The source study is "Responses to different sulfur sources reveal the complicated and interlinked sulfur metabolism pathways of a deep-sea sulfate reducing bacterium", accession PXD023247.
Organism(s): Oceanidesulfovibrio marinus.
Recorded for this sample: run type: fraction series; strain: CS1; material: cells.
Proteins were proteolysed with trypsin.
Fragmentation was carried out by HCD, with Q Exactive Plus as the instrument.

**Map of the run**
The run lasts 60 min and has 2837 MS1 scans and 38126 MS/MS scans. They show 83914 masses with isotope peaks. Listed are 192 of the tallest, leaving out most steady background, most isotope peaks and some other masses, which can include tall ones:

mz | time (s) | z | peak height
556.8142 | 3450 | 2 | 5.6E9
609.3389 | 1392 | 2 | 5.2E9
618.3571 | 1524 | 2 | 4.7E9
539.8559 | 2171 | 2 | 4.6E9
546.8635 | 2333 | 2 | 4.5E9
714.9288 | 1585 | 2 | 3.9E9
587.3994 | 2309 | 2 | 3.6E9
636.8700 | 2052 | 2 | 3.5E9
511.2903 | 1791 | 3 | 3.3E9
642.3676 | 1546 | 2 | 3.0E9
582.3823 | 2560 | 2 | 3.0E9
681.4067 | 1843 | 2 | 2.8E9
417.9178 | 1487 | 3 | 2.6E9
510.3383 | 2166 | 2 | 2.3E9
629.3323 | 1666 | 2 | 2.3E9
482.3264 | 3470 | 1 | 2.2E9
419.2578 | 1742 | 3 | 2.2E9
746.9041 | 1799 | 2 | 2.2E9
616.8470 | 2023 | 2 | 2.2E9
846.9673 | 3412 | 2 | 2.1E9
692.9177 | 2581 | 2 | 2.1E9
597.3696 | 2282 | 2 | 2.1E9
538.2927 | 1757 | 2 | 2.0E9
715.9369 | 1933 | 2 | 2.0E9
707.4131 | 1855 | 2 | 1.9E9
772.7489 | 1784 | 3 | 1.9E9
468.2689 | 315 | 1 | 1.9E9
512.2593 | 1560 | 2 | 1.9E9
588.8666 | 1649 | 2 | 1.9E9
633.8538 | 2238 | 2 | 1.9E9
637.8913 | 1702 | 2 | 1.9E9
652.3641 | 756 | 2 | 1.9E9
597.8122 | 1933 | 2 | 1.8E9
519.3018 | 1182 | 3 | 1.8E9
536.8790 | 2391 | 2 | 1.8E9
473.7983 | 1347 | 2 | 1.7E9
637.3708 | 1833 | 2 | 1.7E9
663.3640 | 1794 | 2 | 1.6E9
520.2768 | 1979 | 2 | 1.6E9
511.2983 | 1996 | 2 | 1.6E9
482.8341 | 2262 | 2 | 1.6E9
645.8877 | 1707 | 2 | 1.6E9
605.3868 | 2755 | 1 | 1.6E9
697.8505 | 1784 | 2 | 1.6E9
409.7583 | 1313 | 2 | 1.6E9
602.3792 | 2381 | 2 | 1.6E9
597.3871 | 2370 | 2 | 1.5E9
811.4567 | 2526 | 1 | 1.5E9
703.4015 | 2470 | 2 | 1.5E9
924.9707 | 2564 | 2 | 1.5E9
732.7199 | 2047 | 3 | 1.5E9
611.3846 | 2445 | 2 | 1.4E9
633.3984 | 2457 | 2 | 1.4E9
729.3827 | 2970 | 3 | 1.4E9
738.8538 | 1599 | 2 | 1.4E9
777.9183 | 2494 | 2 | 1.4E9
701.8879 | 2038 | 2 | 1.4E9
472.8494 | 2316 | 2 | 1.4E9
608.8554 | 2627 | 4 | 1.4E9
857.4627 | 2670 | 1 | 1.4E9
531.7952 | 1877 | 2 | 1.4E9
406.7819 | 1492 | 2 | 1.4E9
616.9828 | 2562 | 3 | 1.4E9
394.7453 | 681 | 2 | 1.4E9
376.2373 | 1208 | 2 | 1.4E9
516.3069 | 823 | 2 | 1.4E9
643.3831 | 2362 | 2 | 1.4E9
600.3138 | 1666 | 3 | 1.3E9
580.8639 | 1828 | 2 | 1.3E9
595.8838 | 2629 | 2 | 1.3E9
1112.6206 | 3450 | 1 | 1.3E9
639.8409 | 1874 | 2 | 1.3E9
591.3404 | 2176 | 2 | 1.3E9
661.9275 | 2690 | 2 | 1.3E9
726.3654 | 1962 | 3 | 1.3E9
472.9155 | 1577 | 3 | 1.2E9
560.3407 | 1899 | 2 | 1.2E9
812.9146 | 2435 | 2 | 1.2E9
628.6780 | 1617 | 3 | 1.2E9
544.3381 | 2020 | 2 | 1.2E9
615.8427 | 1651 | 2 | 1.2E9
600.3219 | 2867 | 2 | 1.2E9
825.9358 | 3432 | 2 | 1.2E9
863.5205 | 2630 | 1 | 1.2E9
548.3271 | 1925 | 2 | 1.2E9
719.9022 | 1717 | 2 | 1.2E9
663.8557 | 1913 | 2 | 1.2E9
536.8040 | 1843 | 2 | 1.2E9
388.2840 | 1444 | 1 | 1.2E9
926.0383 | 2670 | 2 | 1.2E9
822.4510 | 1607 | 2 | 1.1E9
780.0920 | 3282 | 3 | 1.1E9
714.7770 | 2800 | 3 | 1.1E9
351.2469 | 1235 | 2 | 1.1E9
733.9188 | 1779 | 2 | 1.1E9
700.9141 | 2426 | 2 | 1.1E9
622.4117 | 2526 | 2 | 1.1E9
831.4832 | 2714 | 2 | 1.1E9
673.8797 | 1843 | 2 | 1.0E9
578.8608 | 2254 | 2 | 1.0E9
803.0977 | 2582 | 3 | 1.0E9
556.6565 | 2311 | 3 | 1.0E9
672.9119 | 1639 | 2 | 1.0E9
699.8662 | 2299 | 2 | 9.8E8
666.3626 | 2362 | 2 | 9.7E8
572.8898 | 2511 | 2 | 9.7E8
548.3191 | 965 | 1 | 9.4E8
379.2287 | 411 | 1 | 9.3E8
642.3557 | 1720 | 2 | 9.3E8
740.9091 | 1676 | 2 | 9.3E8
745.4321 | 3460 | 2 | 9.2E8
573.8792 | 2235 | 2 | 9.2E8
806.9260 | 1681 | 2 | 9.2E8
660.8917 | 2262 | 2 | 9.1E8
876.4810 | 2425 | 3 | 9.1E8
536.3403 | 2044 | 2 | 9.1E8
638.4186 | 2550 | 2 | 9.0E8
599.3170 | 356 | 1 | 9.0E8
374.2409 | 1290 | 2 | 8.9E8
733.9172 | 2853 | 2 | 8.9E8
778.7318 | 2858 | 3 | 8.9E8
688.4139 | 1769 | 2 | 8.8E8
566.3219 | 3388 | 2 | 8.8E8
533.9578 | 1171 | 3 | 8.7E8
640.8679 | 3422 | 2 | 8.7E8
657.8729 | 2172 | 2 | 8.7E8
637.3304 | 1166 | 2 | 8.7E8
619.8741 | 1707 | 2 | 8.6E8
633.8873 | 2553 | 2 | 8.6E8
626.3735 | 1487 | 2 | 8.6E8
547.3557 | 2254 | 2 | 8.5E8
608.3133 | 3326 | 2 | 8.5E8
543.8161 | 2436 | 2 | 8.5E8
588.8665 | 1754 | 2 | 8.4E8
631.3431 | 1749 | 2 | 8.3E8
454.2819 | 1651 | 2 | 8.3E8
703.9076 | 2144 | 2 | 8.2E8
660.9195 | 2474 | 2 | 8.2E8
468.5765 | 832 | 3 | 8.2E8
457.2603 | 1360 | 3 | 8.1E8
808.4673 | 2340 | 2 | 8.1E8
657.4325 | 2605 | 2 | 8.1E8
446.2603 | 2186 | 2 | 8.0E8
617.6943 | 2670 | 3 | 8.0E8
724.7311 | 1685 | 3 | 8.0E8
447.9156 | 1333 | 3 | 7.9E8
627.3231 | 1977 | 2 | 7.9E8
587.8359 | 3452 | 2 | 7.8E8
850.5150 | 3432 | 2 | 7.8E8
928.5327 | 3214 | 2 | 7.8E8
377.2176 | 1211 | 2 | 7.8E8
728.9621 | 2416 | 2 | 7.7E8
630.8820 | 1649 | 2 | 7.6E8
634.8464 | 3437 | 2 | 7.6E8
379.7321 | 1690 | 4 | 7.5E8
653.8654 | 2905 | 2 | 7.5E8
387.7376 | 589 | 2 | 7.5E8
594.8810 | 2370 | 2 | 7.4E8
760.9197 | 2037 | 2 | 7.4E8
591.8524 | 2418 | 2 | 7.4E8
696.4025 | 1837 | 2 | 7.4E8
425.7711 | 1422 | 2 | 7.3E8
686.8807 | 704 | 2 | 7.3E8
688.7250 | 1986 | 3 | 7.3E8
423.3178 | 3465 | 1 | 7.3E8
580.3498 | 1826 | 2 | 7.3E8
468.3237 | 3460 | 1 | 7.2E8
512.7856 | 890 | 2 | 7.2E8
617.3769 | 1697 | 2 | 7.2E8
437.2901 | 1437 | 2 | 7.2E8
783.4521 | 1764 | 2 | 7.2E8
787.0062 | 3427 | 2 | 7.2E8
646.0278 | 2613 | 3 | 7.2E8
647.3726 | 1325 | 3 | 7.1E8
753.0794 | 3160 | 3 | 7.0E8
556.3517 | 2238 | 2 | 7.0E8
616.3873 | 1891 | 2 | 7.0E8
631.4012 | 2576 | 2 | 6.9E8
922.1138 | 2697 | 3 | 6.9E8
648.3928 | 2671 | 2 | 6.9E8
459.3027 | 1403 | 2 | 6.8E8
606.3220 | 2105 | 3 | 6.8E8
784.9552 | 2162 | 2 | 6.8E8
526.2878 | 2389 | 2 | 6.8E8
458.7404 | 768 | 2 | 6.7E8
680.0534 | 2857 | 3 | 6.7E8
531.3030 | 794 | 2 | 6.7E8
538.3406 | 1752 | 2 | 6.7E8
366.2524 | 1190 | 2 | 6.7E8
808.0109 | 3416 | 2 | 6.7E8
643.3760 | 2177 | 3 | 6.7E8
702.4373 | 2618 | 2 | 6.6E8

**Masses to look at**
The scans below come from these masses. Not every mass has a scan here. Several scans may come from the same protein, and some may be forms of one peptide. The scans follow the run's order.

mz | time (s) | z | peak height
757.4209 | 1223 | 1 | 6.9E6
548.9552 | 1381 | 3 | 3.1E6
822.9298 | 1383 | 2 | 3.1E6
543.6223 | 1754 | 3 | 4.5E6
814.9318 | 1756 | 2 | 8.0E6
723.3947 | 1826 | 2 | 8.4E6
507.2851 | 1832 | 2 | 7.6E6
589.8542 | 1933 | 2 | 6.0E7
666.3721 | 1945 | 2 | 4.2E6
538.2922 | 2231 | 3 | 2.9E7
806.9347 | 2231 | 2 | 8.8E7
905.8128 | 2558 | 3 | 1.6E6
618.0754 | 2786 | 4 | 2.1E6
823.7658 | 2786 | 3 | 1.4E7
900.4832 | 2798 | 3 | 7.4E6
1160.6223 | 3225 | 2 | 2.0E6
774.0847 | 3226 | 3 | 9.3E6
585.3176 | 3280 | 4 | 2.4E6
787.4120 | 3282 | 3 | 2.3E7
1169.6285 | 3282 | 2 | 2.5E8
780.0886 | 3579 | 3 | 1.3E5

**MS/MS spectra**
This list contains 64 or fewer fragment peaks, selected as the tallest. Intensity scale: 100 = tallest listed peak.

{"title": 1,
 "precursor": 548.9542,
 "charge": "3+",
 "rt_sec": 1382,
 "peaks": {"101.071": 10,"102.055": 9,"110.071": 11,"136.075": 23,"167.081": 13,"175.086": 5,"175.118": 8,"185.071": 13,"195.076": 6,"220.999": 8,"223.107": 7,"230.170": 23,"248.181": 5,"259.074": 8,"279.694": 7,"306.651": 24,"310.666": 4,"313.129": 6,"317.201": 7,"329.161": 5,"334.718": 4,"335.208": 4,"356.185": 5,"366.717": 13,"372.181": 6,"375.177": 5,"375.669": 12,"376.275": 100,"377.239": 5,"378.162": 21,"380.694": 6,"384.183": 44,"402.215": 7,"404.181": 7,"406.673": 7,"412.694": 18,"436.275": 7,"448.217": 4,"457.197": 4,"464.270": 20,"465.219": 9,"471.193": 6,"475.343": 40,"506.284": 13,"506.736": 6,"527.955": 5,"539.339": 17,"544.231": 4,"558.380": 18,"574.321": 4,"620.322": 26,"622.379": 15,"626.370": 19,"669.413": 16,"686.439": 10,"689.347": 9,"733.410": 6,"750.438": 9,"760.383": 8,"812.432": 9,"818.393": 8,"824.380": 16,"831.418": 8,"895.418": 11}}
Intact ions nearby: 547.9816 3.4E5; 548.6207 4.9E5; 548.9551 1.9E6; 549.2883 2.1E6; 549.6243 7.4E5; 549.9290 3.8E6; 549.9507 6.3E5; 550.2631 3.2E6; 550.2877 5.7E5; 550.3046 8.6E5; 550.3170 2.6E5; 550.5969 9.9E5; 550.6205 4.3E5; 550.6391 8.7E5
Marked peaks:
101.071,imm(Q)
102.055,imm(E)
230.170,cleaved tag
376.275,y1
377.239,b1
475.343,y2
506.284,b2
558.380,y3-CH4SO
620.322,b3
622.379,y3
686.439,y4-CH4SO
733.410,y4-NH3
750.438,y4
760.383,b5-CH4SO
824.380,b5
831.418,b6-CH4SO
895.418,b6
Plausible peptides:
1. [+229.1629]-FENM[+15.9949]GAQM[+15.9949]VK[+229.1629], probability 99%
Protein: Chaperonin GroEL (groL, A0A6P1ZMB9)

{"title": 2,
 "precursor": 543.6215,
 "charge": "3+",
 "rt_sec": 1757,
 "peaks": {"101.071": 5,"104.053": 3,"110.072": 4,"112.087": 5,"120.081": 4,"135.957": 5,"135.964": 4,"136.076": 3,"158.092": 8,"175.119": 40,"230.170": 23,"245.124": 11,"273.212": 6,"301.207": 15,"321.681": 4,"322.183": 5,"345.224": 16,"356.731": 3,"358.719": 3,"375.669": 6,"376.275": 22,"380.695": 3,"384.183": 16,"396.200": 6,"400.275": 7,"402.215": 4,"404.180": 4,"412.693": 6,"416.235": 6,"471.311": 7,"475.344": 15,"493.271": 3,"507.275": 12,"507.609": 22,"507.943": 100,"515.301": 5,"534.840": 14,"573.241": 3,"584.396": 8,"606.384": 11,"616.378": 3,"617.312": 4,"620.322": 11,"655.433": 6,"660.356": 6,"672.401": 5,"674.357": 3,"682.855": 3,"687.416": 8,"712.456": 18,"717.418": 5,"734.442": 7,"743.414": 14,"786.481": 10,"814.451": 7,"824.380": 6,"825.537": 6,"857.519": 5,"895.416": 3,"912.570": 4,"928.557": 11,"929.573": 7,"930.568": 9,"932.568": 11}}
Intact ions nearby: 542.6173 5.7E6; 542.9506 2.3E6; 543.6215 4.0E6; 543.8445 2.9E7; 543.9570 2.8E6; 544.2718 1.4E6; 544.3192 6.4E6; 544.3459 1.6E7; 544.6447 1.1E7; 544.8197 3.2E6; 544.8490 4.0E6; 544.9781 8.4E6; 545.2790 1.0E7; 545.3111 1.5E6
Against scan 1, the neutral mass is about 16.00 Da lighter. The peaks in common include that scan's b3, b5, b6, y1 and y2. Moved by the same mass: scan 1's y3 to 606.384, y4 to 734.442.
Marked peaks:
101.071,imm(Q)
104.053,imm(M)
120.081,imm(F)
230.170,cleaved tag
376.275,y1
475.344,y2
606.384,y3
620.322,b3
717.418,y4-NH3
734.442,y4
824.380,b5
895.416,b6
Plausible peptides:
1. [+229.1629]-FENM[+15.9949]GAQMVK[+229.1629], probability 90%
Protein: Chaperonin GroEL (groL, A0A6P1ZMB9)
Likely interfering peptide: [+229.1629]-AVAIAGISR, charge 2, m/z 543.85; its peaks: y1 175.119, b2 400.275, b3 471.311, b4 584.396, y6 616.378, b5 655.433, y7 687.416, b6 712.456, y8 786.481, b7 825.537, b8 912.570

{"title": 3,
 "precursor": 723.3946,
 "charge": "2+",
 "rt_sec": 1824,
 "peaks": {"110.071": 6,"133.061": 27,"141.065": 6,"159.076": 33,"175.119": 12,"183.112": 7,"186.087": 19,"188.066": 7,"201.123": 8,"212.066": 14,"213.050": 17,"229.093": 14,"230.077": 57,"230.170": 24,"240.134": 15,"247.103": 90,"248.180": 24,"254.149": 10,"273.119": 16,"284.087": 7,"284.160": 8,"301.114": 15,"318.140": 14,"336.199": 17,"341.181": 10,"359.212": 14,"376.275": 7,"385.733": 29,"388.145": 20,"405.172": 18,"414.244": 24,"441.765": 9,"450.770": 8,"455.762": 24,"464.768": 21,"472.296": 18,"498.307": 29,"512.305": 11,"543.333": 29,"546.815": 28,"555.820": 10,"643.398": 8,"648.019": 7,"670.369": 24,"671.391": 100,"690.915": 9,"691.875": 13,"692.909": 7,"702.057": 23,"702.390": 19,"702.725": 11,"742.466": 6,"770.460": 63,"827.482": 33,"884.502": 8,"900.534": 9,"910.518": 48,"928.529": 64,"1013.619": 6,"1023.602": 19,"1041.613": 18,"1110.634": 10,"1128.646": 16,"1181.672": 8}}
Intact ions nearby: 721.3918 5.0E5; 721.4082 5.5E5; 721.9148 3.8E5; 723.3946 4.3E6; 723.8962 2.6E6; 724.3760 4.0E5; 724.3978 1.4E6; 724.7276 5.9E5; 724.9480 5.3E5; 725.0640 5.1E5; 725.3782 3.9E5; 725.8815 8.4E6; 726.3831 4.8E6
Marked peaks:
133.061,y1
141.065,int(GT-H2O)
159.076,int(GT)
183.112,int(IS-H2O)
186.087,int(AN)
201.123,int(IS)
229.093,y2-H2O
230.077,y2-NH3
230.170,cleaved tag
247.103,y2
273.119,int(SAN)
301.114,y3-NH3
318.140,y3
359.212,b1
388.145,y4-NH3
405.172,y4
472.296,b2
543.333,b3
643.398,a4
671.391,b4
742.466,a5
770.460,b5
827.482,b6
900.534,a7
910.518,b7-H2O
928.529,b7
1013.619,a8
1023.602,b8-H2O
1041.613,b8
1110.634,b9-H2O
1128.646,b9
1181.672,b10-H2O
Plausible peptides:
1. [+229.1629]-EIAQVGTISANN, probability 99%
Protein: Chaperonin GroEL (groL, A0A6P1ZMB9)

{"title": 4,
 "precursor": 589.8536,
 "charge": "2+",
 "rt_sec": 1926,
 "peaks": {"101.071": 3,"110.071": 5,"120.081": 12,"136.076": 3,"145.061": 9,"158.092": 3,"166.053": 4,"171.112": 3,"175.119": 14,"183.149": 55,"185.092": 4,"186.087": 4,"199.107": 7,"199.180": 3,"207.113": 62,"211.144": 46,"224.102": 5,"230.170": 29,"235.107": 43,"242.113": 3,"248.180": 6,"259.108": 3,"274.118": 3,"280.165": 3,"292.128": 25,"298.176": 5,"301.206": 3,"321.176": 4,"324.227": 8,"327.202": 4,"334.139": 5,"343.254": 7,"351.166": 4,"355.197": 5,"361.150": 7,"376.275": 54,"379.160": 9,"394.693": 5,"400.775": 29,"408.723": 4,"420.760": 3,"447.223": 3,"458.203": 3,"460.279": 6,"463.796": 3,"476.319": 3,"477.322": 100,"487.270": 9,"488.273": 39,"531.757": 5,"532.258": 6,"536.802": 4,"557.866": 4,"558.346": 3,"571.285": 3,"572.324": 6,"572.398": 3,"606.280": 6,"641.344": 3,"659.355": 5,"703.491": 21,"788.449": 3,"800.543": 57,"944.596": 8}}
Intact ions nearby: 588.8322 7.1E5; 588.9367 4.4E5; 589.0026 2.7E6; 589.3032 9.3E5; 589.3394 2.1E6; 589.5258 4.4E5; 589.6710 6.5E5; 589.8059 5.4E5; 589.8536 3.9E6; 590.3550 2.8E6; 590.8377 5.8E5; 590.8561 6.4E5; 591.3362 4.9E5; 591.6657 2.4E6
Marked peaks:
120.081,imm(F)
145.061,int(GS)
183.149,int(PI-CO)
185.092,int(SP)
207.113,a2
211.144,int(PI)
224.102,int(GSP-H2O)
230.170,cleaved tag
235.107,b2
242.113,int(GSP)
274.118,b3-H2O
280.165,int(SPI-H2O)
292.128,b3
298.176,int(SPI)
324.227,int(PII)
351.166,a4
355.197,int(GSPI)
361.150,b4-H2O
376.275,y1
379.160,b4
400.775,y5++
458.203,b5-H2O
463.796,y7-H2O++
477.322,y2
571.285,b6-H2O
572.398,y3-H2O
703.491,y4
800.543,y5
944.596,y7
Plausible peptides:
1. SFGSPIITK[+229.1629], probability 99%
Protein: Chaperonin GroEL (groL, A0A6P1ZMB9)

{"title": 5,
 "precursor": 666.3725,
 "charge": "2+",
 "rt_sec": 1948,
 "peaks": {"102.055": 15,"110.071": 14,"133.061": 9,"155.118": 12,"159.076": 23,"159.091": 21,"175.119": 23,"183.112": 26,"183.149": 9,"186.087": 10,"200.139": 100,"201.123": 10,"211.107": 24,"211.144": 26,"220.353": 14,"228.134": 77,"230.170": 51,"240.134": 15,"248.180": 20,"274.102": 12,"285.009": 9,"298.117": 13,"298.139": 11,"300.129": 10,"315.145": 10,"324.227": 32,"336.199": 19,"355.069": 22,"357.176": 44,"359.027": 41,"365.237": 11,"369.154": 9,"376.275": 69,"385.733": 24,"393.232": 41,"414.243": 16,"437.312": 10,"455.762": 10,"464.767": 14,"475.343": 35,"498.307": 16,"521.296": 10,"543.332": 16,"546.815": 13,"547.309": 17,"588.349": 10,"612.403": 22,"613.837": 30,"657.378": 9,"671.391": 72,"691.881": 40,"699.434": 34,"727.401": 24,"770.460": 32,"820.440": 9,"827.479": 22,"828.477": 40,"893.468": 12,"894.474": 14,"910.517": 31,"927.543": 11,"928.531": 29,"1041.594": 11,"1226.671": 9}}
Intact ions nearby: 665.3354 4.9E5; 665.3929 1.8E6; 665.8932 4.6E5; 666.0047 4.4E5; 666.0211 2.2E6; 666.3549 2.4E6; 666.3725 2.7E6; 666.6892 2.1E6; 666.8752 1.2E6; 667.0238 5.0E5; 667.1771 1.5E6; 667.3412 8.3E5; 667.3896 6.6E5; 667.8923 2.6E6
Relative to scan 3, the neutral mass is about 114.04 Da lighter. The peaks in common include scan 3's b3, b4, b5, b6, b7 and y1.
Marked peaks:
102.055,imm(E)
133.061,y1
186.087,y2-H2O
230.170,cleaved tag
274.102,y3-NH3
543.332,b3
671.391,b4
770.460,b5
827.479,b6
910.517,b7-H2O
928.531,b7
Plausible peptides:
1. [+229.1629]-EIAQVGTISAN, probability 99%
Protein: Chaperonin GroEL (groL, A0A6P1ZMB9)

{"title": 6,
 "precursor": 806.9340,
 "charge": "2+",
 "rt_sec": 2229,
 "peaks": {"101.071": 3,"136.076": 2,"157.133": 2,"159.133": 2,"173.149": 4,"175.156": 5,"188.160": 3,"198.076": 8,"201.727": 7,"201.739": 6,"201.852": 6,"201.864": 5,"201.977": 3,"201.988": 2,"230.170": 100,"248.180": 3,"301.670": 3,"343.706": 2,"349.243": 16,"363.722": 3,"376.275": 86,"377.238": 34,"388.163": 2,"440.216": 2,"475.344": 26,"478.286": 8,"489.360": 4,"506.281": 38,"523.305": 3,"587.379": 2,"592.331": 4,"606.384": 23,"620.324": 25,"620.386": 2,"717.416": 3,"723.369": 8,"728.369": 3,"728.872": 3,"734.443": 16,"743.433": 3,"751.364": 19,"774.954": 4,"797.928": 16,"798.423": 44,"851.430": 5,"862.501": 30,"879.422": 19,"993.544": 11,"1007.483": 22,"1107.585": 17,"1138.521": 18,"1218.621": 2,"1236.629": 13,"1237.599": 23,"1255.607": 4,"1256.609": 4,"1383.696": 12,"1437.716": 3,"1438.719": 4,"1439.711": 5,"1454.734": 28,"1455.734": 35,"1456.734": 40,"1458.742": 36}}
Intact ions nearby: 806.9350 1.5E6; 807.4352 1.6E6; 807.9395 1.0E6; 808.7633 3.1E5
Relative to scan 2, this peptide measures about 15.99 Da lighter. The peaks in common include scan 2's b3, y1, y2, y3 and y4. Shifted by that mass: scan 2's b6 to 879.422.
Marked peaks:
101.071,imm(Q)
230.170,cleaved tag
349.243,a1
376.275,y1
377.238,b1
388.163,int(MGAQ)
475.344,y2
478.286,a2
506.281,b2
592.331,a3
606.384,y3
620.324,b3
717.416,y4-NH3
723.369,a4
734.443,y4
751.364,b4
797.928,precursor-H2O++
798.423,precursor-NH3++
851.430,a6
862.501,y6
879.422,b6
993.544,y7
1007.483,b7
1107.585,y8
1138.521,b8
1218.621,y9-H2O
1236.629,y9
1237.599,b9
Plausible peptides:
1. [+229.1629]-FENMGAQMVK[+229.1629], probability 99%
Protein: Chaperonin GroEL (groL, A0A6P1ZMB9)

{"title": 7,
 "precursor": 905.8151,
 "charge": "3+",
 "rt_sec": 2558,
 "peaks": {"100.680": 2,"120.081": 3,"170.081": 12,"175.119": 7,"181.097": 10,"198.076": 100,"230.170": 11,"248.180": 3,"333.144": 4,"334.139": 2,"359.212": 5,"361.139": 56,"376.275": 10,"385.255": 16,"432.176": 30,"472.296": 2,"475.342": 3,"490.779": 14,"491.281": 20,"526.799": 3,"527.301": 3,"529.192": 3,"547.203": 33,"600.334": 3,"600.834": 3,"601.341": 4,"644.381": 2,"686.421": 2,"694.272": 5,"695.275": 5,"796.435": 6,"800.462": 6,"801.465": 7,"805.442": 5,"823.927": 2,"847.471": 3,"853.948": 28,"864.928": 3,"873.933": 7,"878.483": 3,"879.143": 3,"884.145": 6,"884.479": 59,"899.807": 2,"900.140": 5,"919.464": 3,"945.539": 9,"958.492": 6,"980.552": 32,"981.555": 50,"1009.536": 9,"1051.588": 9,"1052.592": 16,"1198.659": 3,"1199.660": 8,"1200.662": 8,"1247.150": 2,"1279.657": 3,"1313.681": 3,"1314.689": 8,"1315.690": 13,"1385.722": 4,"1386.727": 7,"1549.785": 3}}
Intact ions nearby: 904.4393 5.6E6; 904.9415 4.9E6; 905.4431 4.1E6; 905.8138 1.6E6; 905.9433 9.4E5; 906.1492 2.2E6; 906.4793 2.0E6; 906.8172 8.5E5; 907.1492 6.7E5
Marked peaks:
120.081,imm(F)
230.170,cleaved tag
359.212,b1
376.275,y1
472.296,b2
475.342,y2
601.341,b3
796.435,b9++
853.948,b10++
884.479,precursor-CH4SO+++
899.807,precursor-H2O+++
900.140,precursor-NH3+++
919.464,b11++
945.539,y7-CH4SO
958.492,b6
1009.536,y7
Plausible peptides:
1. [+229.1629]-EIELEDK[+229.1629]FEN[+0.9840]MGAQM[+15.9949]VK[+229.1629], probability 80%
2. other, probability 20%
Protein: Chaperonin GroEL (groL, A0A6P1ZMB9), if the peptide is right

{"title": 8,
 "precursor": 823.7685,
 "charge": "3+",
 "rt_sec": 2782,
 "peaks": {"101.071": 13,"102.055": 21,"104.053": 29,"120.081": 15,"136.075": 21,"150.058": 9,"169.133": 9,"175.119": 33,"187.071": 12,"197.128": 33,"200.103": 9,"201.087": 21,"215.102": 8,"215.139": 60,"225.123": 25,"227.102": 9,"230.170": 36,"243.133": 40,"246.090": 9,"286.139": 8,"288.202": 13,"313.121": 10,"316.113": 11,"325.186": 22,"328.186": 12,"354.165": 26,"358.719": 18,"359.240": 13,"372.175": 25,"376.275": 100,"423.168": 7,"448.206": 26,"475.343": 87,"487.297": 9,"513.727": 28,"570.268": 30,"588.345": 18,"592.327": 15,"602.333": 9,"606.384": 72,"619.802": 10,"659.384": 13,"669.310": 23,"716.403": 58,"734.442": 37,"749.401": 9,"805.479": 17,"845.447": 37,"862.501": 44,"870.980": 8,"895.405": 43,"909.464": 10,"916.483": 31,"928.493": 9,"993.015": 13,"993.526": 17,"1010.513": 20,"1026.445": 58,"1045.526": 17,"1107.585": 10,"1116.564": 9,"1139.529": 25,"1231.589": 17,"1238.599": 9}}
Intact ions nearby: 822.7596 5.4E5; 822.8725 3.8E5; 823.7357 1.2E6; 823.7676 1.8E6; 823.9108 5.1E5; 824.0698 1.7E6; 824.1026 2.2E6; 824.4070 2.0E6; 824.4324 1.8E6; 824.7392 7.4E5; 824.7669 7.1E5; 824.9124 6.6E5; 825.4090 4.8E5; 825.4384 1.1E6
Relative to scan 6, the neutral mass is about 856.43 Da heavier. Shared peaks include scan 6's y1, y2, y3, y4, y6 and y8.
Marked peaks:
101.071,imm(Q)
102.055,a1
104.053,imm(M)
120.081,imm(F)
200.103,int(AQ)
215.139,a2
225.123,b2-H2O
230.170,cleaved tag
243.133,b2
246.090,int(NM)
354.165,b3-H2O
372.175,b3
376.275,y1
475.343,y2
602.333,int(EDK[+229.1629])
606.384,y3
734.442,y4
749.401,int(EDK[+229.1629]F)
805.479,y5
862.501,y6
870.980,y11++
928.493,y12++
993.015,y13++
1107.585,y8
Plausible peptides:
1. EIELEDK[+229.1629]FENMGAQMVK[+229.1629], probability 99%
Protein: Chaperonin GroEL (groL, A0A6P1ZMB9)

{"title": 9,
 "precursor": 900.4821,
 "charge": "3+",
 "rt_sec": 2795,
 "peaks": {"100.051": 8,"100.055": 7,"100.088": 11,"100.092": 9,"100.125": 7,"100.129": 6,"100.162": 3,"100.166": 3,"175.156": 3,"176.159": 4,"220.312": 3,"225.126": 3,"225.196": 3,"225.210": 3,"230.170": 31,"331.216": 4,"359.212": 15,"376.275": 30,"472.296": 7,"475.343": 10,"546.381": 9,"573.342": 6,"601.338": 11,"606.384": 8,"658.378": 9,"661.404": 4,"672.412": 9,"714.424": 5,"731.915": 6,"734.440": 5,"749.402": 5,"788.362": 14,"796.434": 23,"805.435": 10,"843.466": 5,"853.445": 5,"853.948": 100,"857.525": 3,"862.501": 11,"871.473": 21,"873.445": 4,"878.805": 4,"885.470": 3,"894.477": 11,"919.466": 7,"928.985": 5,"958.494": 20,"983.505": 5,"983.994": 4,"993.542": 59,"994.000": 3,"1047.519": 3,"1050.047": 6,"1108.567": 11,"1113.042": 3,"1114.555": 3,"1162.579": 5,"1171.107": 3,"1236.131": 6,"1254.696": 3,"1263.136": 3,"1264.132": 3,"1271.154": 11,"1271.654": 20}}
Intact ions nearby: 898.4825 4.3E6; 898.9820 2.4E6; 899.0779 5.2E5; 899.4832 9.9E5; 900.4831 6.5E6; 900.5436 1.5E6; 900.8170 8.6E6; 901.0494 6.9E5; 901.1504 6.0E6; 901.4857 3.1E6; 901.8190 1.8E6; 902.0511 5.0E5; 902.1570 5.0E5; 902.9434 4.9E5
Against scan 8, the neutral mass is about 230.14 Da heavier. The peaks in common include that scan's y1, y2, y3, y4 and y6.
Marked peaks:
230.170,cleaved tag
331.216,a1
359.212,b1
376.275,y1
472.296,b2
475.343,y2
573.342,a3
601.338,b3
606.384,y3
658.378,b7++
714.424,b4
731.915,b8++
734.440,y4
749.402,int(EDK[+229.1629]F)
796.434,b9++
843.466,b5
853.948,b10++
862.501,y6
871.473,y11++
894.477,precursor-H2O+++
919.466,b11++
928.985,y12++
958.494,b6
983.505,b13++
993.542,y7
1047.519,b14++
1050.047,y14++
1108.567,y8
1113.042,b15++
1162.579,b16++
1171.107,y16++
Plausible peptides:
1. [+229.1629]-EIELEDK[+229.1629]FEN[+0.9840]MGAQMVK[+229.1629], probability 99%
Protein: Chaperonin GroEL (groL, A0A6P1ZMB9)

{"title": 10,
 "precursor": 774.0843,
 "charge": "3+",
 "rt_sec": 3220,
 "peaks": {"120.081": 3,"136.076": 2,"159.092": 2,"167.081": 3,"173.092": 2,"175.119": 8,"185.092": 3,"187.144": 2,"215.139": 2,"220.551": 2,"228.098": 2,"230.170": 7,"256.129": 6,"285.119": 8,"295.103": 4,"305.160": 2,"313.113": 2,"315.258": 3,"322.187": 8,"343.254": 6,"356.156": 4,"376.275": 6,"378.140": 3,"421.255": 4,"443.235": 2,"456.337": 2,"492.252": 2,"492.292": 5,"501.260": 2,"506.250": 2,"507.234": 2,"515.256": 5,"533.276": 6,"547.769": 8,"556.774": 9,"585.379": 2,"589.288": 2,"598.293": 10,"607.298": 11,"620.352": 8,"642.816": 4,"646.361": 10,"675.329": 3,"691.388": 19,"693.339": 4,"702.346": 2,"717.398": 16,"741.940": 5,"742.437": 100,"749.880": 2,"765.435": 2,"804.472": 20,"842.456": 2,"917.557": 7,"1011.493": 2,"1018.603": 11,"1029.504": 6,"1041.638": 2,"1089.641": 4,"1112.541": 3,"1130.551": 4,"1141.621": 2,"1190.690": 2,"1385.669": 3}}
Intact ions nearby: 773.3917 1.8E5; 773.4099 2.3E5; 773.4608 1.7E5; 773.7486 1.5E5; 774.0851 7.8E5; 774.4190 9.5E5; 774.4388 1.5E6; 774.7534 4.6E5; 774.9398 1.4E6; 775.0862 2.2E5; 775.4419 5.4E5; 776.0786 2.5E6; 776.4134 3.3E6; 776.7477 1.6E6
Marked peaks:
120.081,imm(F)
175.119,y1
230.170,cleaved tag
305.160,y2-NH3
313.113,int(GDGT[-18.0106])
322.187,y2
421.255,y3
492.292,y4
533.276,b3
620.352,y5
646.361,b4
691.388,y6
717.398,b5
804.472,y7
917.557,y8
1011.493,b9-H2O
1018.603,y9
1029.504,b9
1089.641,y10
1112.541,b10-H2O
1130.551,b10
1190.690,y11
1385.669,b13-H2O
Plausible peptides:
1. [+229.1629]-TSDIAGDGT[-18.0106]TTATILAQAVFR, probability 45%
2. [+229.1629]-TSDIAGD[-18.0106]GTTTATILAQAVFR, probability 40%
3. other, probability 15%
Too few site-determining ions to place the modification firmly.
Protein: Chaperonin GroEL (groL, A0A6P1ZMB9)

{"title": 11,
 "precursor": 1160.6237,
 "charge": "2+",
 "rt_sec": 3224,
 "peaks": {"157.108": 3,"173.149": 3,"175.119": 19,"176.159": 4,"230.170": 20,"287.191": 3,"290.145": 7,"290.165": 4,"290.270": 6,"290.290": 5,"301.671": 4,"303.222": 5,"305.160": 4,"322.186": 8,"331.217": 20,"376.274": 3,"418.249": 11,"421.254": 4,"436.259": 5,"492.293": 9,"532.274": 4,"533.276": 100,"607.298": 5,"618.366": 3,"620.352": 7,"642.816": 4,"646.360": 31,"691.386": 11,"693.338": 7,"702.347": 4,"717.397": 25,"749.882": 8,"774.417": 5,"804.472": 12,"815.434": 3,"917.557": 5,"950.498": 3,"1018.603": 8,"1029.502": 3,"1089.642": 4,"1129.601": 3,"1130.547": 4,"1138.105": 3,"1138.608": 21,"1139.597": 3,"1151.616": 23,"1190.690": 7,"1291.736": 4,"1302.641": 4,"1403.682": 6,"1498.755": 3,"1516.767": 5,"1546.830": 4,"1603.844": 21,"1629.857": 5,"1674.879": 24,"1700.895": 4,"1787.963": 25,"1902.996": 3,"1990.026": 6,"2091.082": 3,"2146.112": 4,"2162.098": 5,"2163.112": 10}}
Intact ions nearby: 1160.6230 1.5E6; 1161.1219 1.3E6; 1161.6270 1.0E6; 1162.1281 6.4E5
Marked peaks:
157.108,y1-H2O
175.119,y1
230.170,cleaved tag
303.222,a1
305.160,y2-NH3
322.186,y2
331.217,b1
418.249,b2
421.254,y3
492.293,y4
533.276,b3
618.366,a4
620.352,y5
646.360,b4
691.386,y6
717.397,b5
774.417,b6
804.472,y7
917.557,y8
1018.603,y9
1029.502,b9
1089.642,y10
1130.547,b10
1151.616,precursor-H2O++
1190.690,y11
1291.736,y12
1302.641,b12
1403.682,b13
1498.755,b14-H2O
1516.767,b14
1546.830,y15
1603.844,y16
1629.857,b15
1674.879,y17
1700.895,b16
1787.963,y18
1902.996,y19
1990.026,y20
2146.112,b20
Plausible peptides:
1. [+229.1629]-TSDIAGDGT[-18.0106]TTATILAQAVFR, probability 45%
2. [+229.1629]-TSDIAGD[-18.0106]GTTTATILAQAVFR, probability 40%
3. other, probability 15%
Too few site-determining ions to place the modification firmly.
Protein: Chaperonin GroEL (groL, A0A6P1ZMB9)

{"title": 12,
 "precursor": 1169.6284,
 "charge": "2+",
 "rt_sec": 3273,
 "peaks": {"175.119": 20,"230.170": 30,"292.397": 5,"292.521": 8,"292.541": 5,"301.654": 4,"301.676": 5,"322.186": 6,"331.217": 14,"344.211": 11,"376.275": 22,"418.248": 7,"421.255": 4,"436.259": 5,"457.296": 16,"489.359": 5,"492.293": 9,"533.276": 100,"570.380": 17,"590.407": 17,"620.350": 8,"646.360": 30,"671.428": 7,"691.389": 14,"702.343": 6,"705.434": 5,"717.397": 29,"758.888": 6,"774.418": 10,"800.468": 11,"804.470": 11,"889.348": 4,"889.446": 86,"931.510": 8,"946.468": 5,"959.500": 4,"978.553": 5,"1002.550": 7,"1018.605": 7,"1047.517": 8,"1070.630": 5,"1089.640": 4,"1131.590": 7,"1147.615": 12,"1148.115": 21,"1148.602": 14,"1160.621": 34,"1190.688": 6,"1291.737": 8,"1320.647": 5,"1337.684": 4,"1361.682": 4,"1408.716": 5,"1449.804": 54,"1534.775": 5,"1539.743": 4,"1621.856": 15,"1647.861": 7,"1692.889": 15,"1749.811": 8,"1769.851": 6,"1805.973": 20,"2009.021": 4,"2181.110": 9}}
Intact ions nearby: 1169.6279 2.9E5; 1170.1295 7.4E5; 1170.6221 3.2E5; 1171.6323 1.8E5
Marked peaks:
175.119,y1
230.170,cleaved tag
322.186,y2
331.217,b1
418.248,b2
421.255,y3
492.293,y4
533.276,b3
620.350,y5
646.360,b4
691.389,y6
717.397,b5
774.418,b6
804.470,y7
889.446,b7
946.468,b8
1018.605,y9
1047.517,b9
1089.640,y10
1160.621,precursor-H2O++
1190.688,y11
1291.737,y12
1320.647,b12
1449.804,y14
1534.775,b14
1621.856,y16
1647.861,b15
1692.889,y17
1805.973,y18
Plausible peptides:
1. [+229.1629]-TSDIAGDGTTTATILAQAVFR, probability 99%
Protein: Chaperonin GroEL (groL, A0A6P1ZMB9)

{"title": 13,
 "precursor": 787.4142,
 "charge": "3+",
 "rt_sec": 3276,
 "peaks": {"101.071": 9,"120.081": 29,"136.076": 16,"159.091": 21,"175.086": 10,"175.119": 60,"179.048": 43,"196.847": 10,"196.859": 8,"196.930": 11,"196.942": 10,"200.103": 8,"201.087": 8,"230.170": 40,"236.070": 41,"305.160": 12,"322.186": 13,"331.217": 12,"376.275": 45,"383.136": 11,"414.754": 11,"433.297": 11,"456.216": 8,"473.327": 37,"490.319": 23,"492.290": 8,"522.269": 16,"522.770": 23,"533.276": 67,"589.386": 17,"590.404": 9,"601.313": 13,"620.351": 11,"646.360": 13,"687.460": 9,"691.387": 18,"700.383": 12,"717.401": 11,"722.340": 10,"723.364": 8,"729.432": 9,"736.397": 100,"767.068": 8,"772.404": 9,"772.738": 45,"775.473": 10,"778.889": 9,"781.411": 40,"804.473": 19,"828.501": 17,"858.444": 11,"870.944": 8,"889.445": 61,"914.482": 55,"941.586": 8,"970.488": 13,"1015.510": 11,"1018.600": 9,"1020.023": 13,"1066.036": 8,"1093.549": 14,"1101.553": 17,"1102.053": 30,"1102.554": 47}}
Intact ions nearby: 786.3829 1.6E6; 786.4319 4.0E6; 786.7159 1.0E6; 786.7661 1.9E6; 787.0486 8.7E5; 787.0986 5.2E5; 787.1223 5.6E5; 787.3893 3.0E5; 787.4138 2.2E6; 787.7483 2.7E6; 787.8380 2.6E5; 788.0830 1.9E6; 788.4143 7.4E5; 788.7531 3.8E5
Marked peaks: no ion series assigned
Plausible peptides: none found

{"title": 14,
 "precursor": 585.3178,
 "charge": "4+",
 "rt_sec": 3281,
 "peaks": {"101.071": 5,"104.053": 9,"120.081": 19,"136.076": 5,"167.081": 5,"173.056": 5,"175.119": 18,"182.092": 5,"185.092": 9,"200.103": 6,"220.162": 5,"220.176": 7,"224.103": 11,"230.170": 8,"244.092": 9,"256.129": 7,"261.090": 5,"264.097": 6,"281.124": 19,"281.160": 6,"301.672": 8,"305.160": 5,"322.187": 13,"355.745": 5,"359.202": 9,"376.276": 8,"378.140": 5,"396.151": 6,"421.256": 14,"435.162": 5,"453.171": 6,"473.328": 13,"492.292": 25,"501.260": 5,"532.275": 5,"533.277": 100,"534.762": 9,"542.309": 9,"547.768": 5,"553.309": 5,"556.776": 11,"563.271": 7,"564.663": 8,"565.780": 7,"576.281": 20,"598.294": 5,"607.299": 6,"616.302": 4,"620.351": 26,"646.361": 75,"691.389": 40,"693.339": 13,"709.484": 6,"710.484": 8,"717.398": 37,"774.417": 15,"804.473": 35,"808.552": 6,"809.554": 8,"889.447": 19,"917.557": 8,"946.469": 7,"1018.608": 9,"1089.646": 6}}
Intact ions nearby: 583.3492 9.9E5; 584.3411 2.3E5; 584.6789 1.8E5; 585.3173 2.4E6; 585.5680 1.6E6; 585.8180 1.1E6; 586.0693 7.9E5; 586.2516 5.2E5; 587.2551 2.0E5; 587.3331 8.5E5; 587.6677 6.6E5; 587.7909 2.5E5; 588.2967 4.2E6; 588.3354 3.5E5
Same neutral mass as scan 12, at another charge and at about the same time. The peaks in common include that scan's y2, y3, y4, y5, y6, y7, y9 and y10.
Marked peaks:
101.071,imm(Q)
120.081,imm(F)
173.056,int(GD)
175.119,y1
200.103,int(AQ)
230.170,cleaved tag
244.092,int(AGD)
305.160,y2-NH3
322.187,y2
421.256,y3
492.292,y4
533.277,b3
620.351,y5
646.361,b4
691.389,y6
717.398,b5
774.417,b6
804.473,y7
889.447,b7
917.557,y8
946.469,b8
1018.608,y9
1089.646,y10
Plausible peptides:
1. [+229.1629]-TSDIAGDGTTTATILAQAVFR, probability 99%
Protein: Chaperonin GroEL (groL, A0A6P1ZMB9)

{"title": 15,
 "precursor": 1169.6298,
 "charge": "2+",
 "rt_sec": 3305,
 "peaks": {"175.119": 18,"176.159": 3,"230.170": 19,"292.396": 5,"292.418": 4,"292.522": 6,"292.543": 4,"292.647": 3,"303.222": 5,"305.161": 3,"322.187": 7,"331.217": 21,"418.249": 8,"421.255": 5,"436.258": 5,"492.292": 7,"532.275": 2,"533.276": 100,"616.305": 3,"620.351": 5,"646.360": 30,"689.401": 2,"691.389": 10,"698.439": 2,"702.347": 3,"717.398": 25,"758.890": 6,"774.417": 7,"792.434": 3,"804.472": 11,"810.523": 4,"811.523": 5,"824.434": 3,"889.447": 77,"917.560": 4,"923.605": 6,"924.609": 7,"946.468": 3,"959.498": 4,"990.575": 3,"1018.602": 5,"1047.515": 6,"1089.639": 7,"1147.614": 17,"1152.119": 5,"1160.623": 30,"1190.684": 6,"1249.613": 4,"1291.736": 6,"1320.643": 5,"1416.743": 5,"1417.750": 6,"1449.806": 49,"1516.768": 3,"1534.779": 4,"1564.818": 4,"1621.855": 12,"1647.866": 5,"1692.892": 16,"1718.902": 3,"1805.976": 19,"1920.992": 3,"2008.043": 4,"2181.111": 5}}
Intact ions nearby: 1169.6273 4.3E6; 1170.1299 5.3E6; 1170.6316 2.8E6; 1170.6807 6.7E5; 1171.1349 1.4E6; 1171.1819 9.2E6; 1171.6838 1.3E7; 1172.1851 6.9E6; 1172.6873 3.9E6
Same precursor as scan 12. The peaks in common include that scan's y9, y10, y11, y12, y14, y16, y17 and y18.
Marked peaks:
175.119,y1
230.170,cleaved tag
303.222,a1
305.161,y2-NH3
322.187,y2
331.217,b1
418.249,b2
421.255,y3
492.292,y4
533.276,b3
620.351,y5
646.360,b4
689.401,a5
691.389,y6
717.398,b5
774.417,b6
804.472,y7
889.447,b7
917.560,y8
946.468,b8
1018.602,y9
1047.515,b9
1089.639,y10
1160.623,precursor-H2O++
1190.684,y11
1249.613,b11
1291.736,y12
1320.643,b12
1449.806,y14
1516.768,b14-H2O
1534.779,b14
1621.855,y16
1647.866,b15
1692.892,y17
1718.902,b16
1805.976,y18
1920.992,y19
2008.043,y20
Plausible peptides:
1. [+229.1629]-TSDIAGDGTTTATILAQAVFR, probability 99%
Protein: Chaperonin GroEL (groL, A0A6P1ZMB9)

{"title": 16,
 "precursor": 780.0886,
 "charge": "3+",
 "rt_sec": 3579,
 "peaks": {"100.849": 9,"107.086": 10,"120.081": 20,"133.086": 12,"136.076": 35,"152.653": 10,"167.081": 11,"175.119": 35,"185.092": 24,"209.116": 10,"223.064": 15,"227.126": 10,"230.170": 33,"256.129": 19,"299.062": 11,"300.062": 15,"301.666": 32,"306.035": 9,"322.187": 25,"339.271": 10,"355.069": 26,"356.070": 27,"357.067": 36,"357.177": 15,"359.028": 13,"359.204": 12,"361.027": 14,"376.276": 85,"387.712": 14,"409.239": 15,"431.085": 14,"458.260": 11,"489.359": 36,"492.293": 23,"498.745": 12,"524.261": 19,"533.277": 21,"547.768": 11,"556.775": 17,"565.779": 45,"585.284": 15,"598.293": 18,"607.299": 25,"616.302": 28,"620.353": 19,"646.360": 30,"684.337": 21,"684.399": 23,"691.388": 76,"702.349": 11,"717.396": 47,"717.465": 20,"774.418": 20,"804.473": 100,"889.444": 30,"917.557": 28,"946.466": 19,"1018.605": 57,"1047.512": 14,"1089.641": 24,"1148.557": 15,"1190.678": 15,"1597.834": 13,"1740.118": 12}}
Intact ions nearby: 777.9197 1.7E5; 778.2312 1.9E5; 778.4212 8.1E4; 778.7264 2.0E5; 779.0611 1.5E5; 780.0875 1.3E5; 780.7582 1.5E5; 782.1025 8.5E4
Same neutral mass as scan 15, in a different charge state, but 5 min later. Shared peaks include that scan's y4, y5, y6, y7, y8, y9, y10 and y11.
Marked peaks:
120.081,imm(F)
175.119,y1
230.170,cleaved tag
322.187,y2
357.177,int(DIAG)
492.293,y4
533.277,b3
620.353,y5
646.360,b4
691.388,y6
717.396,b5
774.418,b6
804.473,y7
889.444,b7
917.557,y8
946.466,b8
1018.605,y9
1047.512,b9
1089.641,y10
1148.557,b10
1190.678,y11
Plausible peptides:
1. [+229.1629]-TSDIAGDGTTTATILAQAVFR, probability 99%
Protein: Chaperonin GroEL (groL, A0A6P1ZMB9)

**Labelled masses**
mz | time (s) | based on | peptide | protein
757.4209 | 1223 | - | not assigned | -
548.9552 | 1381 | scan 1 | [+229.1629]-FENM[+15.9949]GAQM[+15.9949]VK[+229.1629] | groL
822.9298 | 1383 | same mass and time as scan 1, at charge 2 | [+229.1629]-FENM[+15.9949]GAQM[+15.9949]VK[+229.1629] | groL
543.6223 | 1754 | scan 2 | [+229.1629]-FENM[+15.9949]GAQMVK[+229.1629] | groL
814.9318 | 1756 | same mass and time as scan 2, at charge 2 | [+229.1629]-FENM[+15.9949]GAQMVK[+229.1629] | groL
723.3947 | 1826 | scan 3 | [+229.1629]-EIAQVGTISANN | groL
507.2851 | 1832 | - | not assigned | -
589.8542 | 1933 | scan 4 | SFGSPIITK[+229.1629] | groL
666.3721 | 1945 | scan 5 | [+229.1629]-EIAQVGTISAN | groL
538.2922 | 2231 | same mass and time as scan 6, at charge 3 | [+229.1629]-FENMGAQMVK[+229.1629] | groL
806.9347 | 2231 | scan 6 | [+229.1629]-FENMGAQMVK[+229.1629] | groL
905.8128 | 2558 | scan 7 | [+229.1629]-EIELEDK[+229.1629]FEN[+0.9840]MGAQM[+15.9949]VK[+229.1629] (uncertain) | groL, if the peptide is right
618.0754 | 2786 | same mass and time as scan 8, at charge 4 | EIELEDK[+229.1629]FENMGAQMVK[+229.1629] | groL
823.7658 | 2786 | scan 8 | EIELEDK[+229.1629]FENMGAQMVK[+229.1629] | groL
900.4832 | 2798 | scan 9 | [+229.1629]-EIELEDK[+229.1629]FEN[+0.9840]MGAQMVK[+229.1629] | groL
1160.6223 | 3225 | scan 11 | [+229.1629]-TSDIAGDGT[-18.0106]TTATILAQAVFR (site uncertain) | groL
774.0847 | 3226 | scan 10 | [+229.1629]-TSDIAGDGT[-18.0106]TTATILAQAVFR (site uncertain) | groL
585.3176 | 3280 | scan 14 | [+229.1629]-TSDIAGDGTTTATILAQAVFR | groL
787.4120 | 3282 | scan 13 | not assigned | -
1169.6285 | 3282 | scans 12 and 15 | [+229.1629]-TSDIAGDGTTTATILAQAVFR | groL
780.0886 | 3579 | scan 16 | [+229.1629]-TSDIAGDGTTTATILAQAVFR | groL

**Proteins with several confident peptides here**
- Scans 1, 2, 3, 4, 5, 6, 8, 9, 10, 11, 12, 14, 15 and 16: 6 peptides of Chaperonin GroEL (groL, A0A6P1ZMB9). These scans cover residues 42-50, 58-74, 80-100 and 142-153 of its 548 residues. Scan 7 may belong here too.